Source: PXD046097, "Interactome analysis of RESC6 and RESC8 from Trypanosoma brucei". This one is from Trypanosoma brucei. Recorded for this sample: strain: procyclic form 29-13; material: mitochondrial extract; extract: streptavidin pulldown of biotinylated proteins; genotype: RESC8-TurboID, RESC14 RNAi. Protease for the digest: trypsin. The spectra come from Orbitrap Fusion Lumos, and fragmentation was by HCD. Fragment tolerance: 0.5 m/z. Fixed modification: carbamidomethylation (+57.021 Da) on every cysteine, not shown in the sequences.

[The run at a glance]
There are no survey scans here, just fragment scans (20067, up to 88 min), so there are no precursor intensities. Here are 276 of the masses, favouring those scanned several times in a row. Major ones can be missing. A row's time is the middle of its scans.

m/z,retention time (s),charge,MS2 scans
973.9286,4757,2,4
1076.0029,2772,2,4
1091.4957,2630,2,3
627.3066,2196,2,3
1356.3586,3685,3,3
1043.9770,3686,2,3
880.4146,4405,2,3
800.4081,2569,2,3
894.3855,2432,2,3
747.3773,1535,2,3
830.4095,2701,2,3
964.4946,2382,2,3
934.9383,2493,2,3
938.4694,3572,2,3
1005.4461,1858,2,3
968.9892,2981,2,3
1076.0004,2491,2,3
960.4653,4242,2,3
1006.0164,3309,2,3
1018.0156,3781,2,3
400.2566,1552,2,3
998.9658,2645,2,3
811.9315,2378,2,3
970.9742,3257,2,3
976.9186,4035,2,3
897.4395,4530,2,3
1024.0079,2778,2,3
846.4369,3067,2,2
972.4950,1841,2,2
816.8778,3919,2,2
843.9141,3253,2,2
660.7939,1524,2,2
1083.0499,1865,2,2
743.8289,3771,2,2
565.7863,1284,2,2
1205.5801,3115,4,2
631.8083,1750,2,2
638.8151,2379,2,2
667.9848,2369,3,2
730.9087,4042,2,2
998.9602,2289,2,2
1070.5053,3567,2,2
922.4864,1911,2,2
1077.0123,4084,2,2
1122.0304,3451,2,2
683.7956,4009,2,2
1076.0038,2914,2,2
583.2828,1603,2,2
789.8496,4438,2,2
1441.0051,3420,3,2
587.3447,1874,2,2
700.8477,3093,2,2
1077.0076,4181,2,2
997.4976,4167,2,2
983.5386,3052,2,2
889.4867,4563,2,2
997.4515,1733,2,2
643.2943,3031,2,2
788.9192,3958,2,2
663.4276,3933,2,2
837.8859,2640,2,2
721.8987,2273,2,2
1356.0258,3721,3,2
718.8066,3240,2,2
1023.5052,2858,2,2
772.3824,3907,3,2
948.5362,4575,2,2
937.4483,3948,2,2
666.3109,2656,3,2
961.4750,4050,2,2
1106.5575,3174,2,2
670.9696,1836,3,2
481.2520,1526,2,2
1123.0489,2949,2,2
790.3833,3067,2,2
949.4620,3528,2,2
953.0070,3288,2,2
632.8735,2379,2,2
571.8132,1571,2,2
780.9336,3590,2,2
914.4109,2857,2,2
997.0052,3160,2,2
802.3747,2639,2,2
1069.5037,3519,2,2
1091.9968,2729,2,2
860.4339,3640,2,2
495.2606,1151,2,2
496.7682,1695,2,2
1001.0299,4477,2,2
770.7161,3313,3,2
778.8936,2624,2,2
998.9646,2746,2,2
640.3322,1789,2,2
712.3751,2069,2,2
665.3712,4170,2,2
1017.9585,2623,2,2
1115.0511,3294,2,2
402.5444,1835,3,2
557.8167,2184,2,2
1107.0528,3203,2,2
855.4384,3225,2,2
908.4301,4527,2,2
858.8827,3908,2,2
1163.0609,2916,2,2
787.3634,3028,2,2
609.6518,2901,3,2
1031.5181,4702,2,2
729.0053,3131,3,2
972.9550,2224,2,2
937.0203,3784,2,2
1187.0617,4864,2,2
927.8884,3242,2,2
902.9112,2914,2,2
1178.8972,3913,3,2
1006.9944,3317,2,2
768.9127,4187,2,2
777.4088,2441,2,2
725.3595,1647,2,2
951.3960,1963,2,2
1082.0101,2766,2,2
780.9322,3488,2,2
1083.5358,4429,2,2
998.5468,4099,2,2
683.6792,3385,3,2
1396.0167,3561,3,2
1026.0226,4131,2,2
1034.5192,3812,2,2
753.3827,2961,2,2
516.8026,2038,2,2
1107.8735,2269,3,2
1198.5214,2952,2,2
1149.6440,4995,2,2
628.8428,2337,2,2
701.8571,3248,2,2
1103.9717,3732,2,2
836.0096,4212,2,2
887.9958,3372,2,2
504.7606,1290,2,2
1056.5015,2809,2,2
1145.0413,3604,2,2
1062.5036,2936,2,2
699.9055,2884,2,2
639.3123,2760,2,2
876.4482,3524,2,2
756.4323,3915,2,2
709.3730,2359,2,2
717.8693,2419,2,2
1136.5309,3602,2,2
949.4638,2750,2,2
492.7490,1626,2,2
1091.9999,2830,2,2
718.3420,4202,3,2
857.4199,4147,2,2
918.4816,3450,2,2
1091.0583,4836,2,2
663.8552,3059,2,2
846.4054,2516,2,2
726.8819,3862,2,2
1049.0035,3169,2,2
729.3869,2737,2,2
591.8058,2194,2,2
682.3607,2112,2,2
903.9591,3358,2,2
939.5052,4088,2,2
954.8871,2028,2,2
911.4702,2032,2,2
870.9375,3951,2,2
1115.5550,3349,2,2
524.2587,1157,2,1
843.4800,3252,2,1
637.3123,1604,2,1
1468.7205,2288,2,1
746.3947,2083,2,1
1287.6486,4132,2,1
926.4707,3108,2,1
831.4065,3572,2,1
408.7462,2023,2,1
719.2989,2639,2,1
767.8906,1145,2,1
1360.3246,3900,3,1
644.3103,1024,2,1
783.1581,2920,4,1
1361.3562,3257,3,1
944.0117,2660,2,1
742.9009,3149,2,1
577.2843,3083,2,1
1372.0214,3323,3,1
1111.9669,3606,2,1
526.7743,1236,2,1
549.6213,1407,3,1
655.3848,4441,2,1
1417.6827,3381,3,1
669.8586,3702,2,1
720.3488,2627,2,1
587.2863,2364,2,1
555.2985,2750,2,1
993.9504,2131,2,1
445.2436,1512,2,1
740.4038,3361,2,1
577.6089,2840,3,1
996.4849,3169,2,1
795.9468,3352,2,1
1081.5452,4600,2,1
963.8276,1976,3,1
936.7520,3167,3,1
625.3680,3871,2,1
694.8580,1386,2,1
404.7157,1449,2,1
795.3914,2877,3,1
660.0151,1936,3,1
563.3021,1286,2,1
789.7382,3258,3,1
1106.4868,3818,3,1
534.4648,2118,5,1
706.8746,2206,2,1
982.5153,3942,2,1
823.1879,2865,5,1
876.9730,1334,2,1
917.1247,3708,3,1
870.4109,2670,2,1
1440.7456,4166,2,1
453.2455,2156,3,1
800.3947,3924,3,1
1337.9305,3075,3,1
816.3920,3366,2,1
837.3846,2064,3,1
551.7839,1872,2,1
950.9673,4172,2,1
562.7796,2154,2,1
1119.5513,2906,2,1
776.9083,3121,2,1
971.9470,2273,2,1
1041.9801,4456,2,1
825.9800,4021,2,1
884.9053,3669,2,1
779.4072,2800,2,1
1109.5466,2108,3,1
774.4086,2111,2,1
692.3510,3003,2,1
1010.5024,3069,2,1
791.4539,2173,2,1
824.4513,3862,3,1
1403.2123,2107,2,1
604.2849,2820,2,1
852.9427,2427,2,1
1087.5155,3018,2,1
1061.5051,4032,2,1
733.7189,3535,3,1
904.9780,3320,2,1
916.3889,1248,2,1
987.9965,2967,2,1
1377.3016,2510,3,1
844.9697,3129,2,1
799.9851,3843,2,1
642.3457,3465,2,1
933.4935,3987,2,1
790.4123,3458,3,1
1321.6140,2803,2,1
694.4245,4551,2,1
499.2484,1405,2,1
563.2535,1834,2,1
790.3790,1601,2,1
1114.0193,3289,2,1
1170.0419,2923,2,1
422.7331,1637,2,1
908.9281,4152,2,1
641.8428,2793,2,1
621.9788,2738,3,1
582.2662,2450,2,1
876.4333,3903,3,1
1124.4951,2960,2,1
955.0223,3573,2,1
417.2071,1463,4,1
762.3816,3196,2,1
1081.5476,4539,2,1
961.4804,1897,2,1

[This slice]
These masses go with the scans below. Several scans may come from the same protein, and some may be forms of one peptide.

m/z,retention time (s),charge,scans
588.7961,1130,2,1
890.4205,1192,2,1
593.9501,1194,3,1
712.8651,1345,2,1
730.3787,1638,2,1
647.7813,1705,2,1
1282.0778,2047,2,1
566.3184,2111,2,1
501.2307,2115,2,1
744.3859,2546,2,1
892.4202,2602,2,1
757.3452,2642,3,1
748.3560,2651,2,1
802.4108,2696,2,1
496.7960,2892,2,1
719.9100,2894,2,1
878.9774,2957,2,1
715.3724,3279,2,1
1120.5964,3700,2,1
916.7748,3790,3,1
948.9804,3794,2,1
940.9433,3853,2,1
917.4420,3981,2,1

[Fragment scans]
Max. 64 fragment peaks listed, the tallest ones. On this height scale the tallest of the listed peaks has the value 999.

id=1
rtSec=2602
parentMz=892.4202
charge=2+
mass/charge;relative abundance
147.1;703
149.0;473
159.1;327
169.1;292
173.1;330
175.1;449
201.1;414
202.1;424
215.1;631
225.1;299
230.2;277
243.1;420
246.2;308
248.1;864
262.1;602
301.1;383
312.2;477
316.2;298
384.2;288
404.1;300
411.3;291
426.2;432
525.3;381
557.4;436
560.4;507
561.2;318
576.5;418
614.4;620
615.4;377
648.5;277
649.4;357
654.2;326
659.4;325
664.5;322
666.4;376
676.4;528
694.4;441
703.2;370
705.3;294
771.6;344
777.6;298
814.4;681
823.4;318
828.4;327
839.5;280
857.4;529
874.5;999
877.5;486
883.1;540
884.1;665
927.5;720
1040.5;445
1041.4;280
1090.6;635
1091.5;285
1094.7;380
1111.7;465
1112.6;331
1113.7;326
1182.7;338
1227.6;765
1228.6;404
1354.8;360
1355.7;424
Match: ELSNLHYLCENYTK - firm
Source protein: ER membrane protein complex subunit 2 (Tb07.2F2.580, Q57VI5)
Identified fragments:
- y1, 147.1
- y2, 248.1
- y3, 411.3
- y4, 525.3
- y6, 814.4
- y7, 927.5
- y8, 1090.6
- y9, 1227.6
- y9^2, 614.4
- y12^2, 771.6
- b2, 243.1
- b5, 557.4
- b6, 694.4
- b7, 857.4
- y2-H2O, 230.2
- b2-H2O, 225.1
- b3-H2O, 312.2
- b4-H2O, 426.2
- b6-H2O, 676.4
- b7-H2O, 839.5
- a2, 215.1
- a6, 666.4
- y8 13C, 1091.5
- y9 13C, 1228.6

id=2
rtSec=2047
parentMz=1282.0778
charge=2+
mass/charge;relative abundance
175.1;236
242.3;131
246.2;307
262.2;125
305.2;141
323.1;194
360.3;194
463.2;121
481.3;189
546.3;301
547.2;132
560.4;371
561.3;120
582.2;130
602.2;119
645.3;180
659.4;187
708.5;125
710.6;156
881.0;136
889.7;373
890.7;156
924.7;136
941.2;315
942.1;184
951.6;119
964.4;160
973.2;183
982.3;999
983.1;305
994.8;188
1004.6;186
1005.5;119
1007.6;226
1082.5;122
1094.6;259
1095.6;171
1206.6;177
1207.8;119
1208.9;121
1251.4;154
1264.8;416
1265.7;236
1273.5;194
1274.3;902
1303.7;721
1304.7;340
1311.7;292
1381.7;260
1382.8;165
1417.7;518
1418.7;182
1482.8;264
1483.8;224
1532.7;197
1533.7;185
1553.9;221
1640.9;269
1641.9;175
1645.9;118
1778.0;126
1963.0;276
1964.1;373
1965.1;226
Match: LQGSEATSGSLDNPSDTEEVGEGGAR - good
Source protein: a variant or close relative of Expression site-associated gene 10 (ESAG10) protein (Tb427.BES134.1, B3GVM8)
Identified fragments:
- y1, 175.1
- y2, 246.2
- y4, 360.3
- y6, 546.3
- y7, 645.3
- y10, 1004.6
- y12, 1206.6
- y13, 1303.7
- y14, 1417.7
- y15, 1532.7
- y16, 1645.9
- b2, 242.3
- a7, 659.4
- y6 13C, 547.2
- y10 13C, 1005.5
- y12 13C, 1207.8
- y13 13C, 1304.7
- y14 13C, 1418.7
- y15 13C, 1533.7

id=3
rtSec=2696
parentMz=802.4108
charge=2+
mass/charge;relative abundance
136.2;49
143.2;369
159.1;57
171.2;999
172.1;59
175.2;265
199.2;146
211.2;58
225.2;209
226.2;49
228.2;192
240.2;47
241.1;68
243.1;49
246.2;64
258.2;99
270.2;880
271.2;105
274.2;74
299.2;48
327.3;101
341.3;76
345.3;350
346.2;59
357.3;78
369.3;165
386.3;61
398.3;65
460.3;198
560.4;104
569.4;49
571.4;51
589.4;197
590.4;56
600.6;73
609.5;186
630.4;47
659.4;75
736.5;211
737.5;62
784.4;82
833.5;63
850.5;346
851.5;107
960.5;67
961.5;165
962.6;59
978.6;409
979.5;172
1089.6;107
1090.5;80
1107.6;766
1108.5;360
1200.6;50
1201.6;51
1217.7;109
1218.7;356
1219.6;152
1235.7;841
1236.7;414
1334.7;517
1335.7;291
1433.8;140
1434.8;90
Match: AVVVQEQNFEDAVR - firm
Source protein: DUF2779 domain-containing protein (Tb11.02.4660, Q384Y7)
Identified fragments:
- y1, 175.2
- y2, 274.2
- y3, 345.3
- y4, 460.3
- y5, 589.4
- y6, 736.5
- y7, 850.5
- y8, 978.6
- y9, 1107.6
- y10, 1235.7
- y11, 1334.7
- y12, 1433.8
- b2, 171.2
- b3, 270.2
- b4, 369.3
- y3-H2O, 327.3
- y5-H2O, 571.4
- y7-NH3, 833.5
- y8-H2O, 960.5
- y8-NH3, 961.5
- y9-H2O, 1089.6
- y10-H2O, 1217.7
- y10-NH3, 1218.7
- a2, 143.2
- a4, 341.3
- b6-NH3 or y10-H2O^2, 609.5
- y5 13C, 590.4
- y8-NH3 13C, 962.6
- y8 13C, 979.5
- y9 13C, 1108.5
- y10-NH3 13C, 1219.6
- y10 13C, 1236.7
- y11 13C, 1335.7
- y12 13C, 1434.8

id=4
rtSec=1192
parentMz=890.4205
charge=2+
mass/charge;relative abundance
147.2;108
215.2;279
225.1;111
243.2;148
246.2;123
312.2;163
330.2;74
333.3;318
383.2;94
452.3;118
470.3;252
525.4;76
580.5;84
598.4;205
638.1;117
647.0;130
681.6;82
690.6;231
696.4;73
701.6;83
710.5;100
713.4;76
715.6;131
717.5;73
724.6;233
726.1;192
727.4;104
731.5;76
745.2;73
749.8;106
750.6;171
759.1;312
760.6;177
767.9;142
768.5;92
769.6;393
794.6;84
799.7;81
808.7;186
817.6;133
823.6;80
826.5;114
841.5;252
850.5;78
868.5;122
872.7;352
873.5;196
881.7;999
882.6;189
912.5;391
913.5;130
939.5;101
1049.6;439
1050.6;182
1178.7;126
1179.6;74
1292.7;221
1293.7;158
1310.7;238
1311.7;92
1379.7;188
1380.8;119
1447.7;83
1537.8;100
Match: ELSASNEHANEGAHSVK - firm
Source protein: Uncharacterized protein (Tb09.160.3050, Q38F97)
Identified fragments:
- y1, 147.2
- y2, 246.2
- y3, 333.3
- y6, 598.4
- y7, 727.4
- y8, 841.5
- y9, 912.5
- y10, 1049.6
- y10^2, 525.4
- y11, 1178.7
- y12, 1292.7
- y13, 1379.7
- y13^2, 690.6
- y14^2, 726.1
- y15, 1537.8
- y15^2, 769.6
- b2, 243.2
- b3, 330.2
- b7, 731.5
- b8, 868.5
- b9, 939.5
- b13, 1310.7
- b14, 1447.7
- b14^2, 724.6
- b15^2, 767.9
- y4-H2O, 452.3
- y6-H2O, 580.5
- y7-NH3, 710.5
- y8-H2O, 823.6
- y12-H2O^2, 638.1
- y13-H2O^2, 681.6
- b2-H2O, 225.1
- b3-H2O, 312.2
- b4-H2O, 383.2
- b7-H2O, 713.4
- b8-H2O, 850.5
- b15-H2O^2, 759.1
- a2, 215.2
- y4 or b5-H2O, 470.3
- y12^2 or b13-H2O^2, 647.0
- precursor-H2O^2, 881.7
- y9 13C, 913.5
- y10 13C, 1050.6
- y11 13C, 1179.6
- b13 13C, 1311.7
- y13 13C, 1380.8

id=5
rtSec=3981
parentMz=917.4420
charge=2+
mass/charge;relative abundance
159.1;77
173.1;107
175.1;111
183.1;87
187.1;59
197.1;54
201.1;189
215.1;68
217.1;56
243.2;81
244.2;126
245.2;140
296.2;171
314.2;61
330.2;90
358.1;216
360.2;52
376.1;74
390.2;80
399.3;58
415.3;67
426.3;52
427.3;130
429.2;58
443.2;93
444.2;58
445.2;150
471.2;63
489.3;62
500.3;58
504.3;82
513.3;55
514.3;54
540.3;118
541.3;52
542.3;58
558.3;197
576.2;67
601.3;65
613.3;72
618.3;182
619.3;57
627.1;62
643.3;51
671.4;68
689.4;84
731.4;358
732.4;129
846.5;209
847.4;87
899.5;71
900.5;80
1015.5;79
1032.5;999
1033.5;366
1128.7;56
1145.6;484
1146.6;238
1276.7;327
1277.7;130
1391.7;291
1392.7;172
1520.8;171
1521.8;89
Match: LSLEDMIDADINNSQR - firm
Source protein: DUF2779 domain-containing protein (Tb11.02.4660, Q384Y7)
Identified fragments:
- y1, 175.1
- y3, 390.2
- y4, 504.3
- y5, 618.3
- y6, 731.4
- y7, 846.5
- y9, 1032.5
- y10, 1145.6
- y11, 1276.7
- y12, 1391.7
- y13, 1520.8
- b2, 201.1
- b3, 314.2
- b4, 443.2
- b5, 558.3
- b6, 689.4
- y5-NH3, 601.3
- y8-NH3, 900.5
- y9-NH3, 1015.5
- y10-NH3, 1128.7
- b2-H2O, 183.1
- b3-H2O, 296.2
- b4-NH3, 426.3
- b5-H2O, 540.3
- b6-H2O, 671.4
- a2, 173.1
- a4, 415.3
- y5 13C, 619.3
- y6 13C, 732.4
- y7 13C, 847.4
- y9 13C, 1033.5
- y10 13C, 1146.6
- y11 13C, 1277.7
- y12 13C, 1392.7
- y13 13C, 1521.8

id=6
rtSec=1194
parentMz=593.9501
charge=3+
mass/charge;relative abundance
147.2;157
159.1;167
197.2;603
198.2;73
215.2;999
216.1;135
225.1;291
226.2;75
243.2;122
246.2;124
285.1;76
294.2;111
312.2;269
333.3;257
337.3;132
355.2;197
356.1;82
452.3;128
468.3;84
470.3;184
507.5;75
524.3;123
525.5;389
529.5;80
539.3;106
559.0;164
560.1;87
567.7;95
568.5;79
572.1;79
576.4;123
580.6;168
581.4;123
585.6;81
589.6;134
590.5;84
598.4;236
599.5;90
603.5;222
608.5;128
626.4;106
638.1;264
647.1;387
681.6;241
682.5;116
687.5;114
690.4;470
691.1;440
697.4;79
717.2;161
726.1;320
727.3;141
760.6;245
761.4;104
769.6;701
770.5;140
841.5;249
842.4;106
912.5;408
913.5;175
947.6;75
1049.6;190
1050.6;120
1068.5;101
Same neutral mass as scan 4, at another charge and at about the same time. The peaks in common include that scan's y6, y8, y9, y10, y10^2, y13^2, y14^2 and y15^2.
Match: ELSASNEHANEGAHSVK - firm
Source protein: Uncharacterized protein (Tb09.160.3050, Q38F97)
Identified fragments:
- y1, 147.2
- y2, 246.2
- y3, 333.3
- y4, 470.3
- y6, 598.4
- y8, 841.5
- y9, 912.5
- y10, 1049.6
- y10^2, 525.5
- y12^2, 647.1
- y13^2, 690.4
- y14^2, 726.1
- y15^2, 769.6
- b2, 243.2
- y4-H2O, 452.3
- y5-NH3, 524.3
- b3-H2O, 312.2
- a2, 215.2
- y6 13C, 599.5
- y8 13C, 842.4
- y9 13C, 913.5
- y10 13C, 1050.6

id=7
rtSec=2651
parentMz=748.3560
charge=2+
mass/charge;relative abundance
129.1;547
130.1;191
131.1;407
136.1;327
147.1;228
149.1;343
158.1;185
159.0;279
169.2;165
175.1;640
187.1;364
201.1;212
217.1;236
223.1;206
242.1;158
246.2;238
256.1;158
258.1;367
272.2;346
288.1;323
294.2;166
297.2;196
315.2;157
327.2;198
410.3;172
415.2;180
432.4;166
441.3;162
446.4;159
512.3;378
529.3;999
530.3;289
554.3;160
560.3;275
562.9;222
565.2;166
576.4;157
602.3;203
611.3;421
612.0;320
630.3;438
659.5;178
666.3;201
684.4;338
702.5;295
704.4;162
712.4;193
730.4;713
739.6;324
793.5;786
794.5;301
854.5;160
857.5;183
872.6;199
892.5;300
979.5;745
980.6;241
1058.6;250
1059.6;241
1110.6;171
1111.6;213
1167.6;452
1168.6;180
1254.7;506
Match: not identified

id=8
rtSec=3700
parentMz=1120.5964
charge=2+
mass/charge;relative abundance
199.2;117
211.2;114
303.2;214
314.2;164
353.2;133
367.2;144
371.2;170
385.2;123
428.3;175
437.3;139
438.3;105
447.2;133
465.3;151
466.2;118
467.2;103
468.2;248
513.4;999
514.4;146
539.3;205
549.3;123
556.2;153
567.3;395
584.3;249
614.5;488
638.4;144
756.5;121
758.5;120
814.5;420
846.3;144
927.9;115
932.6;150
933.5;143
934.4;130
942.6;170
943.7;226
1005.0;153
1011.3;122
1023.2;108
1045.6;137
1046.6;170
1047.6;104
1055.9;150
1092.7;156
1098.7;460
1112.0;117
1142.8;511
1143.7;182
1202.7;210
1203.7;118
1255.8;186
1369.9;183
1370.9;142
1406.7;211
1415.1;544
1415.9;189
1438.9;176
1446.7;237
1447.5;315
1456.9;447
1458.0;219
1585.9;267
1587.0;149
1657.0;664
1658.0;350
Match: GPTDNVAESNISLQSLTPLGVK - firm
Source protein: ER membrane protein complex subunit 2 (Tb07.2F2.580, Q57VI5)
Identified fragments:
- y3, 303.2
- y5, 513.4
- y6, 614.5
- y8, 814.5
- y9, 942.6
- y11, 1142.8
- y12, 1255.8
- y13, 1369.9
- y14, 1456.9
- y15, 1585.9
- y16, 1657.0
- b4, 371.2
- b6, 584.3
- b11, 1098.7
- y14-H2O, 1438.9
- b4-H2O, 353.2
- b5-NH3, 468.2
- b6-NH3, 567.3
- b7-NH3, 638.4
- precursor-H2O^2, 1112.0
- y5 13C, 514.4
- y11 13C, 1143.7
- y13 13C, 1370.9
- y14 13C, 1458.0
- y15 13C, 1587.0
- y16 13C, 1658.0

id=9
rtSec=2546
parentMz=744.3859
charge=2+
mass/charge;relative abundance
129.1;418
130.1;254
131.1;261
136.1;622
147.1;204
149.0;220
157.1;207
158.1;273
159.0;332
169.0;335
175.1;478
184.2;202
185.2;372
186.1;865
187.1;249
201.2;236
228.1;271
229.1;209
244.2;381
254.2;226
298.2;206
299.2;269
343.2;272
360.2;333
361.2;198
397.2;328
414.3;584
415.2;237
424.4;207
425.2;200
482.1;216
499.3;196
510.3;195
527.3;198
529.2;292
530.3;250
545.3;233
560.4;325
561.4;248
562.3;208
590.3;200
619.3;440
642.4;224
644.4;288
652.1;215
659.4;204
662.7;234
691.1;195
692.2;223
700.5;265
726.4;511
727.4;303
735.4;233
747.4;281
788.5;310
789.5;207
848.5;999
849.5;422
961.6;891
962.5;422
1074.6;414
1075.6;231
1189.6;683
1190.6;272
Match: ANLDILTQGHYSR - firm
Source protein: Expression site-associated gene 10 (ESAG10) protein (Tb427.BES134.1, B3GVM8)
Identified fragments:
- y1, 175.1
- y3, 425.2
- y4, 562.3
- y5, 619.3
- y6, 747.4
- y7, 848.5
- y8, 961.6
- y9, 1074.6
- y10, 1189.6
- y11^2, 652.1
- b2, 186.1
- b3, 299.2
- b4, 414.3
- b5, 527.3
- y1-H2O, 157.1
- y2-H2O, 244.2
- y4-NH3, 545.3
- b2-NH3, 169.0
- b4-NH3, 397.2
- b5-NH3, 510.3
- a5, 499.3
- a2 or y1-NH3, 158.1
- precursor-H2O^2, 735.4
- Imm-Y, 136.1
- y7 13C, 849.5
- y8 13C, 962.5
- y9 13C, 1075.6
- y10 13C, 1190.6

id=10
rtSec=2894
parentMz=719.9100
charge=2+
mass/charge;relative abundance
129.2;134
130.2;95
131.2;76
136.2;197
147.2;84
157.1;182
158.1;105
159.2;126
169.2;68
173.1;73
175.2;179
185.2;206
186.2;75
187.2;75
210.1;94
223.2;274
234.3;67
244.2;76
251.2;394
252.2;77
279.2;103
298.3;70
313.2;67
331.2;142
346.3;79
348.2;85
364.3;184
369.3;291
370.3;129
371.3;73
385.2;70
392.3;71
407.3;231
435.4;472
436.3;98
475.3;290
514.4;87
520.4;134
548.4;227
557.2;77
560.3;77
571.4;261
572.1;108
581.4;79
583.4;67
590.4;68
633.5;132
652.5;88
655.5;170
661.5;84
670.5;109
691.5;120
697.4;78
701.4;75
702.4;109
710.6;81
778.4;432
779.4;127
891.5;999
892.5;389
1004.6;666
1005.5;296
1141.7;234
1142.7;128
Match: AILHILSTDVSGGR - firm
Source protein: Uncharacterized protein (Tb09.160.3050, Q38F97)
Identified fragments:
- y1, 175.2
- y5, 475.3
- y6, 590.4
- y7, 691.5
- y7^2, 346.3
- y8, 778.4
- y9, 891.5
- y10, 1004.6
- y11, 1141.7
- y11^2, 571.4
- b2, 185.2
- b3, 298.3
- b4, 435.4
- b5, 548.4
- b6, 661.5
- a4, 407.3
- a5, 520.4
- y1-H2O or a2, 157.1
- b4 13C, 436.3
- y8 13C, 779.4
- y9 13C, 892.5
- y10 13C, 1005.5
- y11 13C, 1142.7

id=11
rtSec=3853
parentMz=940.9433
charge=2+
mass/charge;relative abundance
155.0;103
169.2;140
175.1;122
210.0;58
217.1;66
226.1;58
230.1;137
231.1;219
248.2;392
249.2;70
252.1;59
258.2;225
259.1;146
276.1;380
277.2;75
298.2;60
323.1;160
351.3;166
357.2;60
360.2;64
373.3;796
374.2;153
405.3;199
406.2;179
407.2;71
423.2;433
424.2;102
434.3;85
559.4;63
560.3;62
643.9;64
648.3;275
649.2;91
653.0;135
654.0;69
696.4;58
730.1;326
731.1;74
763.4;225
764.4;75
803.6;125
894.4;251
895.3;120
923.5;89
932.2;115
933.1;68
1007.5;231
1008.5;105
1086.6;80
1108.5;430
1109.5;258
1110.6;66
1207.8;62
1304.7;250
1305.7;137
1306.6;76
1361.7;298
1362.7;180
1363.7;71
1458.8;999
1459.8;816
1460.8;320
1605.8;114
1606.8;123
Match: QFFPGPVTLMDCDPTR - firm
Source protein: DUF2779 domain-containing protein (Tb11.02.4660, Q384Y7)
Identified fragments:
- y1, 175.1
- y3, 373.3
- y5, 648.3
- y6, 763.4
- y7, 894.4
- y8, 1007.5
- y9, 1108.5
- y10, 1207.8
- y11, 1304.7
- y11^2, 653.0
- y12, 1361.7
- y13, 1458.8
- y13^2, 730.1
- y14^2, 803.6
- b3, 423.2
- y11-H2O^2, 643.9
- b2-H2O, 258.2
- b3-H2O, 405.3
- b5-H2O, 559.4
- a2, 248.2
- y2 or b2, 276.1
- y14 or b14, 1605.8
- precursor-H2O^2, 932.2
- y3 13C, 374.2
- b3 13C, 424.2
- y5 13C, 649.2
- y6 13C, 764.4
- y7 13C, 895.3
- y8 13C, 1008.5
- y9 13C, 1109.5
- y11 13C, 1305.7
- y12 13C, 1362.7
- y13 13C, 1459.8

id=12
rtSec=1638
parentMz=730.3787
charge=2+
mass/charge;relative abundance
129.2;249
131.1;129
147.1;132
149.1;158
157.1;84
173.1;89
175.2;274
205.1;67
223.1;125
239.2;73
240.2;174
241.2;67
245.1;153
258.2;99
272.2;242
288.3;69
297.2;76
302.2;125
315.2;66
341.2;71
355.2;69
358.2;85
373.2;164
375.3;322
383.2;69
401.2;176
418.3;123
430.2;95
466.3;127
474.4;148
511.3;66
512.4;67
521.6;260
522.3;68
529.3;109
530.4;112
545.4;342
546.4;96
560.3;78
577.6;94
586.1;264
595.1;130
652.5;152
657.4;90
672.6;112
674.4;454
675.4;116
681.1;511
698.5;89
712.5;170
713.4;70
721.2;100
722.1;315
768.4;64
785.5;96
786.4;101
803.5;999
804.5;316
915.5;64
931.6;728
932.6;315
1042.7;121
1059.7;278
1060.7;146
Match: VGDEQKEEAVSLR - firm
Source protein: ER membrane protein complex subunit 2 (Tb07.2F2.580, Q57VI5)
Identified fragments:
- y1, 175.2
- y2, 288.3
- y3, 375.3
- y4, 474.4
- y5, 545.4
- y6, 674.4
- y7, 803.5
- y8, 931.6
- y8^2, 466.3
- y9, 1059.7
- y9^2, 530.4
- y10^2, 595.1
- y11^2, 652.5
- y12^2, 681.1
- b2, 157.1
- b3, 272.2
- b4, 401.2
- b5, 529.3
- b6, 657.4
- b7, 786.4
- b8, 915.5
- y3-NH3, 358.2
- y7-H2O, 785.5
- y9-NH3, 1042.7
- b4-H2O, 383.2
- b5-H2O, 511.3
- b5-NH3, 512.4
- b7-H2O, 768.4
- a2, 129.2
- a4, 373.2
- y5 13C, 546.4
- y6 13C, 675.4
- y7 13C, 804.5
- y8 13C, 932.6
- y9 13C, 1060.7

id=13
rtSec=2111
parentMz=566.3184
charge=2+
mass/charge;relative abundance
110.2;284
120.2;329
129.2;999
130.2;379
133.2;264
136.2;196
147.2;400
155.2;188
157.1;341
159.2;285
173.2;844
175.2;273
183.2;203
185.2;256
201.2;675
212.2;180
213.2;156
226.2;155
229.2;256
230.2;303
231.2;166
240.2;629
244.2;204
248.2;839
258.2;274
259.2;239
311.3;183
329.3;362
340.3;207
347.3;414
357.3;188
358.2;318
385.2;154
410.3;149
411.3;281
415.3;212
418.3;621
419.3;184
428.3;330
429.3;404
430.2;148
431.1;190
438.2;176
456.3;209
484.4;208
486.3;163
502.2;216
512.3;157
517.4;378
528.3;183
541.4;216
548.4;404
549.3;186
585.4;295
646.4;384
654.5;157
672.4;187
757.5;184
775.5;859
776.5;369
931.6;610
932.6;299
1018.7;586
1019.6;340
Match: LSGVEEVAVTK - firm
Source protein: Uncharacterized protein (Tb09.160.3050, Q38F97)
Identified fragments:
- y1, 147.2
- y2, 248.2
- y3, 347.3
- y4, 418.3
- y5, 517.4
- y6, 646.4
- y7, 775.5
- y9, 931.6
- y10, 1018.7
- b2, 201.2
- b3, 258.2
- b4, 357.3
- b5, 486.3
- y1-H2O, 129.2
- b2-H2O, 183.2
- b3-H2O, 240.2
- a2, 173.2
- a3, 230.2
- a4 or y3-H2O, 329.3
- y7-H2O or a8, 757.5
- y4 13C, 419.3
- y7 13C, 776.5
- y9 13C, 932.6
- y10 13C, 1019.6

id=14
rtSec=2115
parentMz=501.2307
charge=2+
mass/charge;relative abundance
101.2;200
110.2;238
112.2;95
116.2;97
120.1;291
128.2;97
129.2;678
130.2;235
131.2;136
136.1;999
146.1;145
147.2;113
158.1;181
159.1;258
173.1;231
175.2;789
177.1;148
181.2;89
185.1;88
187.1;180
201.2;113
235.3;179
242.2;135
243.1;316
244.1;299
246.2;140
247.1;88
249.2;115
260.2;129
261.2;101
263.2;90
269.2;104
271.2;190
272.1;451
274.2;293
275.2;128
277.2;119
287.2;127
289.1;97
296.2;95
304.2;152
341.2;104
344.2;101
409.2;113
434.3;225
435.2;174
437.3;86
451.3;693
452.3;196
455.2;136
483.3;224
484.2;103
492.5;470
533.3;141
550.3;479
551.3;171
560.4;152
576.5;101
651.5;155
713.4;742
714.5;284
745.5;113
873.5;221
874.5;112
Match: QCYVFER - firm
Source protein: Uncharacterized protein (Tb09.160.3050, Q38F97)
Identified fragments:
- y1, 175.2
- y2, 304.2
- y3, 451.3
- y4, 550.3
- y5, 713.4
- y6, 873.5
- y6^2, 437.3
- b2, 289.1
- y1-NH3, 158.1
- b2-H2O, 271.2
- b2-NH3, 272.1
- a1, 101.2
- y3-NH3 or b3-H2O, 434.3
- y4-NH3 or b4-H2O, 533.3
- precursor-H2O^2, 492.5
- Imm-F, 120.1
- Imm-Y, 136.1
- y5 13C, 714.5
- y6 13C, 874.5

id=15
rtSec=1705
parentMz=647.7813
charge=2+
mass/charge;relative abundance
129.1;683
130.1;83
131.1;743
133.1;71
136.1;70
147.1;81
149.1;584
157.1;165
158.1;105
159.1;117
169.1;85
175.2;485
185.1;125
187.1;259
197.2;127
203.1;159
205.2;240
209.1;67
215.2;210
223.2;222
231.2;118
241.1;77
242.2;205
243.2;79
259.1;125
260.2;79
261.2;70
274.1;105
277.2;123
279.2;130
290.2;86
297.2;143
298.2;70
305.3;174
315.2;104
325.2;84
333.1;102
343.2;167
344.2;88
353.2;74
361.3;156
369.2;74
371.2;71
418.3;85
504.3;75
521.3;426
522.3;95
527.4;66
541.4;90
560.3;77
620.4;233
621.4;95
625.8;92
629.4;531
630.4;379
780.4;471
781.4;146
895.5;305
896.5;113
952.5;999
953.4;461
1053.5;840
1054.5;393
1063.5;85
Match: GALTGDCVCADR - firm
Source protein: Uncharacterized protein (Tb09.160.3050, Q38F97)
Identified fragments:
- y1, 175.2
- y2, 290.2
- y3, 361.3
- y4, 521.3
- y5, 620.4
- y6, 780.4
- y7, 895.5
- y8, 952.5
- y9, 1053.5
- y9^2, 527.4
- b2, 129.1
- b3, 242.2
- b4, 343.2
- y4-NH3, 504.3
- b4-H2O, 325.2
- a4, 315.2
- y4 13C, 522.3
- y5 13C, 621.4
- y6 13C, 781.4
- y7 13C, 896.5
- y8 13C, 953.4
- y9 13C, 1054.5

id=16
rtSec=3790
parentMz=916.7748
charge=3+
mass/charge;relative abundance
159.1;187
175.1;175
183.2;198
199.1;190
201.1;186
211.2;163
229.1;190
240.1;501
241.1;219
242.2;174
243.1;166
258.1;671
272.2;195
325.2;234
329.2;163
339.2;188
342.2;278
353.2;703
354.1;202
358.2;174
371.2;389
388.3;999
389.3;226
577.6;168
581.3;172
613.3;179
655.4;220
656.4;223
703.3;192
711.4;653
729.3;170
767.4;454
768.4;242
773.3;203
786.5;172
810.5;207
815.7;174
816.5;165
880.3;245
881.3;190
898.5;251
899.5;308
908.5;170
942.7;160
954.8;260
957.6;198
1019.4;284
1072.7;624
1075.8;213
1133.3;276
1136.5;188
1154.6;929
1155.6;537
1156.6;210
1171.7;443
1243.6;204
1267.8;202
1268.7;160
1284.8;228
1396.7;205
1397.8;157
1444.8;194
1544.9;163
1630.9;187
Match: EQLLDLENYSFEIPDRPEGDPSGK - firm
Source protein: Leucine-rich repeat protein (LRRP) (Tb11.46.0011, Q386W3)
Identified fragments:
- y4, 388.3
- y8, 786.5
- y9, 942.7
- y11, 1154.6
- y12, 1267.8
- y13, 1396.7
- y15, 1630.9
- y15^2, 815.7
- y17^2, 954.8
- y18^2, 1019.4
- y19^2, 1075.8
- y20^2, 1133.3
- b2, 258.1
- b3, 371.2
- y11-H2O, 1136.5
- b2-H2O, 240.1
- b3-H2O, 353.2
- b5-H2O, 581.3
- b3-H2O 13C, 354.1
- y4 13C, 389.3
- y11 13C, 1155.6
- y12 13C, 1268.7
- y13 13C, 1397.8

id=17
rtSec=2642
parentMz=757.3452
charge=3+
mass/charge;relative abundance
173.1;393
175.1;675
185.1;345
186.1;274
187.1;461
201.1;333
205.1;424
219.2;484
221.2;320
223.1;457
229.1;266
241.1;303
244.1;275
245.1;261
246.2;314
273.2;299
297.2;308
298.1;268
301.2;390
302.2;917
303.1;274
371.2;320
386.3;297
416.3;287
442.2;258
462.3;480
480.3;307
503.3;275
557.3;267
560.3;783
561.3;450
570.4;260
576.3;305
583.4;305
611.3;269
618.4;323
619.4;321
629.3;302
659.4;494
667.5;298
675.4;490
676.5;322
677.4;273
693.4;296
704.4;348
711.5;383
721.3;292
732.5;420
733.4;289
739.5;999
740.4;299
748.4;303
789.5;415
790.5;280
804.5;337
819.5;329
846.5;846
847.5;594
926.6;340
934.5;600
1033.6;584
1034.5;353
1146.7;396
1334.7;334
Match: ATFVDEGESGMLVDDQEDKGK - firm
Source protein: DUF2779 domain-containing protein (Tb11.02.4660, Q384Y7)
Identified fragments:
- y5, 576.3
- y6, 704.4
- y7, 819.5
- y8, 934.5
- y9, 1033.6
- y10, 1146.7
- y12, 1334.7
- y13^2, 711.5
- y15^2, 804.5
- y17^2, 926.6
- b2, 173.1
- b3-H2O, 302.2
- y9 13C, 1034.5

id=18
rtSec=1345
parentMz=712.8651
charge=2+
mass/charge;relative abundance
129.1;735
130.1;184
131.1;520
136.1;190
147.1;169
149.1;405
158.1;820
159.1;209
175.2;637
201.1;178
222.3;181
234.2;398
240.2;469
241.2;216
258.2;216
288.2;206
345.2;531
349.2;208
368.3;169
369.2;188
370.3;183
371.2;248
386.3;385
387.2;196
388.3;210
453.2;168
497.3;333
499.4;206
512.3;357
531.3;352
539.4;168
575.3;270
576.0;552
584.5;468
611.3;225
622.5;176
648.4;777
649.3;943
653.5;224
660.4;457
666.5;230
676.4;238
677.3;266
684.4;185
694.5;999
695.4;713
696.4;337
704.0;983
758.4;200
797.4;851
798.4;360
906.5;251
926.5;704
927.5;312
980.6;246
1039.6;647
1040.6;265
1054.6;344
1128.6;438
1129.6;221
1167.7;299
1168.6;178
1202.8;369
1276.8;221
Match: EKQLEHEADAVR - firm
Source protein: Expression site-associated gene 10 (ESAG10) protein (Tb427.BES134.1, B3GVM8)
Identified fragments:
- y1, 175.2
- y3, 345.2
- y5, 531.3
- y6, 660.4
- y7, 797.4
- y8, 926.5
- y9, 1039.6
- y10, 1167.7
- y10^2, 584.5
- y11^2, 648.4
- b2, 258.2
- b3, 386.3
- b4, 499.4
- y10-H2O^2, 575.3
- b2-H2O, 240.2
- b3-H2O, 368.3
- b3-NH3, 369.2
- b5-NH3, 611.3
- precursor-H2O^2, 704.0
- y7 13C, 798.4
- y8 13C, 927.5
- y9 13C, 1040.6
- y10 13C, 1168.6

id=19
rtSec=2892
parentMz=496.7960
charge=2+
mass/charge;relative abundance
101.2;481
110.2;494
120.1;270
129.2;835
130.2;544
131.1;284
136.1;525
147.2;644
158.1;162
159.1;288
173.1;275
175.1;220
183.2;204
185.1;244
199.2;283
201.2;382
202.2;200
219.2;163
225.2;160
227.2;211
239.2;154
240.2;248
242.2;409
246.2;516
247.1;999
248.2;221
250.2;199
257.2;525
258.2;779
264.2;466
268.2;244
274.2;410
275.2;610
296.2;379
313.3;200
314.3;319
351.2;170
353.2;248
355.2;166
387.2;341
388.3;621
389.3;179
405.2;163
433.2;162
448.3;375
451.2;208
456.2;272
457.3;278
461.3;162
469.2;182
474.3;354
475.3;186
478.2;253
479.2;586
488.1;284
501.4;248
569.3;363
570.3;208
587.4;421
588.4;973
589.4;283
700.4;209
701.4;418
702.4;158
Match: QYLSLLQK - firm
Source protein: ER membrane protein complex subunit 2 (Tb07.2F2.580, Q57VI5)
Identified fragments:
- y1, 147.2
- y2, 275.2
- y3, 388.3
- y4, 501.4
- y5, 588.4
- y6, 701.4
- b3, 405.2
- y1-H2O, 129.2
- y2-H2O, 257.2
- b2-H2O, 274.2
- b3-H2O, 387.2
- b4-H2O, 474.3
- b5-H2O, 587.4
- b6-H2O, 700.4
- a1, 101.2
- a2, 264.2
- precursor-H2O^2, 488.1
- Imm-Y, 136.1
- y3 13C, 389.3
- y5 13C, 589.4
- y6 13C, 702.4

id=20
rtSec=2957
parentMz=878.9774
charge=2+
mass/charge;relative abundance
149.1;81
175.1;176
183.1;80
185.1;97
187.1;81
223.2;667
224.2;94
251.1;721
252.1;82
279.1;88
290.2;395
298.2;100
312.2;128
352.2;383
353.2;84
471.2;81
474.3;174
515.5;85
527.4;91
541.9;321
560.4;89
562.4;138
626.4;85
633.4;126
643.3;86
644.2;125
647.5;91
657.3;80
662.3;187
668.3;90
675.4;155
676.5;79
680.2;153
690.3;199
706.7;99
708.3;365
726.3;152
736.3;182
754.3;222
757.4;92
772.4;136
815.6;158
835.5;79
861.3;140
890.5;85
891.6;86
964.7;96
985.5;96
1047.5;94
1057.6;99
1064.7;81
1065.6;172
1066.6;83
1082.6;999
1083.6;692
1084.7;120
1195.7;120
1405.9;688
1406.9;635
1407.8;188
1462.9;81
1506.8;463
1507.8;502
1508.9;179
Match: HITPLLPPMGPEPTTR - firm
Source protein: Uncharacterized protein (Tb09.160.3050, Q38F97)
Identified fragments:
- y1, 175.1
- y4, 474.3
- y7, 757.4
- y9, 985.5
- y10, 1082.6
- y10^2, 541.9
- y11, 1195.7
- y13, 1405.9
- y14, 1506.8
- b2, 251.1
- b3, 352.2
- b5, 562.4
- b6, 675.4
- b7, 772.4
- b10, 1057.6
- y10-NH3, 1065.6
- b6-H2O, 657.3
- a2, 223.2
- a6, 647.5
- b3 13C, 353.2
- b6 13C, 676.5
- y10-NH3 13C, 1066.6
- y10 13C, 1083.6
- y13 13C, 1406.9
- y14 13C, 1507.8

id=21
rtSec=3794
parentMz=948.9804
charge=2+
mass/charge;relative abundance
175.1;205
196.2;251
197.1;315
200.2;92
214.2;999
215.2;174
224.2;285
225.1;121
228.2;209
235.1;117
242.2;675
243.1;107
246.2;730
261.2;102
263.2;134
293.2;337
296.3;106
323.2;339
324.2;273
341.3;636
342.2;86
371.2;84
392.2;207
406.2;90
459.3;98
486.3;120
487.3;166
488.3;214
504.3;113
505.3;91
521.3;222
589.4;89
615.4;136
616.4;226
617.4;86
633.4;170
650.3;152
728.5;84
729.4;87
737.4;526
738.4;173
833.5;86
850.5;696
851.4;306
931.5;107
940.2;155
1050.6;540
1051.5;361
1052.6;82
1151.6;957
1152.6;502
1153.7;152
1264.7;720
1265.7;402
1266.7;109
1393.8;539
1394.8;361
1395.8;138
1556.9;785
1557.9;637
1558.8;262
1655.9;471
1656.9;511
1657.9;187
Match: QIVYELTTVLSECDAR - firm
Source protein: Uncharacterized protein (Tb09.160.3050, Q38F97)
Identified fragments:
- y1, 175.1
- y2, 246.2
- y4, 521.3
- y5, 650.3
- y6, 737.4
- y7, 850.5
- y9, 1050.6
- y10, 1151.6
- y11, 1264.7
- y12, 1393.8
- y13, 1556.9
- y14, 1655.9
- b2, 242.2
- b3, 341.3
- b5, 633.4
- y2-H2O, 228.2
- y7-NH3, 833.5
- b2-H2O, 224.2
- b3-H2O, 323.2
- b4-H2O, 486.3
- b4-NH3, 487.3
- b5-H2O, 615.4
- b5-NH3, 616.4
- b6-H2O, 728.5
- b6-NH3, 729.4
- a2, 214.2
- b4 or y4-NH3, 504.3
- y8-H2O or b8-NH3, 931.5
- precursor-H2O^2, 940.2
- b5-NH3 13C, 617.4
- y6 13C, 738.4
- y7 13C, 851.4
- y9 13C, 1051.5
- y10 13C, 1152.6
- y11 13C, 1265.7
- y12 13C, 1394.8
- y13 13C, 1557.9
- y14 13C, 1656.9

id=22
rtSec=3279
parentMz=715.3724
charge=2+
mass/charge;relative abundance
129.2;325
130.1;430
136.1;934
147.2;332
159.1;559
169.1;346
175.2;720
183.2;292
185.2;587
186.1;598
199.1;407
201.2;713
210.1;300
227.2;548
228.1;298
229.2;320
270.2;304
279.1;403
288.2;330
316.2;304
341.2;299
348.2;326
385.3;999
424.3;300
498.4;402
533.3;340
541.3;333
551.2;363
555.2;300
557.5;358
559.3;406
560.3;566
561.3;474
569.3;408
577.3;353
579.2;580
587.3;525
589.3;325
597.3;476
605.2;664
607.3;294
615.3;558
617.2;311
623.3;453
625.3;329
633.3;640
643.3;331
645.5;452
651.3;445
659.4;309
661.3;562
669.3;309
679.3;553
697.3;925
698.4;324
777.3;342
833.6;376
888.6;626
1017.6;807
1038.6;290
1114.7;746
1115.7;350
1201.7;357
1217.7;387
Match: EVSPENEFLPLR - firm
Source protein: ATP-dependent DNA helicase-like PIF8 (PIF8, Q57VU6)
Identified fragments:
- y1, 175.2
- y3, 385.3
- y4, 498.4
- y5, 645.5
- y7, 888.6
- y8, 1017.6
- y9, 1114.7
- y10, 1201.7
- b2, 229.2
- b3, 316.2
- a2, 201.2
- a3 or y2, 288.2
- y9 13C, 1115.7

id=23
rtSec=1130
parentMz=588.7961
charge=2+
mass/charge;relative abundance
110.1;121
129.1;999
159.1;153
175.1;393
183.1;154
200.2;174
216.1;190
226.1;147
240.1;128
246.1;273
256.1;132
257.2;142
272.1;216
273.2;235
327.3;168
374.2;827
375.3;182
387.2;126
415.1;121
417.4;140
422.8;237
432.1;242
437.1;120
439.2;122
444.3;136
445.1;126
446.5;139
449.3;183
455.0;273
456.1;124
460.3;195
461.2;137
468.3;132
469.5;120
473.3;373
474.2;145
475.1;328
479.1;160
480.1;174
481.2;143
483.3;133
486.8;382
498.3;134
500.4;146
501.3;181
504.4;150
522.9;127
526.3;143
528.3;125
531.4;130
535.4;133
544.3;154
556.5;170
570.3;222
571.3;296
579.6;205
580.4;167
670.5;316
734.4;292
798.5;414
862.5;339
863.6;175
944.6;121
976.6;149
Match: VSQQM[Oxidation]NVGAAR - firm
Source protein: 60S ribosomal protein L35, putative (Tb09.160.0700, Q38FW8)
Identified fragments:
- y1, 175.1
- y2, 246.1
- y4, 374.2
- y5, 473.3
- y7, 734.4
- y8, 862.5
- y6-NH3, 570.3
- a2, 159.1
- y4 13C, 375.3
- y5 13C, 474.2
- y8 13C, 863.6

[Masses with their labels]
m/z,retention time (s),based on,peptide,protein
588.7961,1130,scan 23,VSQQM[Oxidation]NVGAAR,"60S ribosomal protein L35, putative (Q38FW8)"
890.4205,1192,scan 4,ELSASNEHANEGAHSVK,Uncharacterized protein (Q38F97)
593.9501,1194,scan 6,ELSASNEHANEGAHSVK,Uncharacterized protein (Q38F97)
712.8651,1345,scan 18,EKQLEHEADAVR,Tb427.BES134.1
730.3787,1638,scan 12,VGDEQKEEAVSLR,Tb07.2F2.580
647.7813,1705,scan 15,GALTGDCVCADR,Uncharacterized protein (Q38F97)
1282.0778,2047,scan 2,LQGSEATSGSLDNPSDTEEVGEGGAR,a variant or close relative of Tb427.BES134.1
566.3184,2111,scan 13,LSGVEEVAVTK,Uncharacterized protein (Q38F97)
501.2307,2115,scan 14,QCYVFER,Uncharacterized protein (Q38F97)
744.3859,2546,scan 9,ANLDILTQGHYSR,Tb427.BES134.1
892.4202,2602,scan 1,ELSNLHYLCENYTK,Tb07.2F2.580
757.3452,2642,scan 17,ATFVDEGESGMLVDDQEDKGK,DUF2779 domain-containing protein (Q384Y7)
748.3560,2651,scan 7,unknown,-
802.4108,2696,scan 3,AVVVQEQNFEDAVR,DUF2779 domain-containing protein (Q384Y7)
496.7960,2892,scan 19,QYLSLLQK,Tb07.2F2.580
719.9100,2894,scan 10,AILHILSTDVSGGR,Uncharacterized protein (Q38F97)
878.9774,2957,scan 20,HITPLLPPMGPEPTTR,Uncharacterized protein (Q38F97)
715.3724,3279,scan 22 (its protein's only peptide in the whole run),EVSPENEFLPLR,PIF8 (rests on one peptide)
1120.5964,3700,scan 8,GPTDNVAESNISLQSLTPLGVK,Tb07.2F2.580
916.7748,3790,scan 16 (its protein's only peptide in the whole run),EQLLDLENYSFEIPDRPEGDPSGK,Leucine-rich repeat protein (LRRP) (Q386W3) (rests on one peptide)
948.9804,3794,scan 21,QIVYELTTVLSECDAR,Uncharacterized protein (Q38F97)
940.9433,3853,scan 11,QFFPGPVTLMDCDPTR,DUF2779 domain-containing protein (Q384Y7)
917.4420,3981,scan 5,LSLEDMIDADINNSQR,DUF2779 domain-containing protein (Q384Y7)

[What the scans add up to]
- Scans 1, 8, 12 and 19: 4 peptides of ER membrane protein complex subunit 2 (Tb07.2F2.580, Q57VI5). These scans cover residues 3-24, 91-98, 192-205 and 282-294 of its 322 residues.
- Scans 2, 9 and 18: 3 peptides of Expression site-associated gene 10 (ESAG10) protein (Tb427.BES134.1, B3GVM8) or of its close relatives.
- Scans 3, 5, 11 and 17: 4 peptides of DUF2779 domain-containing protein (Tb11.02.4660, Q384Y7). These scans cover residues 138-151, 317-332, 340-355 and 457-477 of its 967 residues.
- Scans 4, 6, 10, 13, 14, 15, 20 and 21: 7 peptides of Uncharacterized protein (Tb09.160.3050, Q38F97). These scans cover residues 68-79, 220-226, 237-250, 281-296, 322-332 and 341-373 of its 431 residues.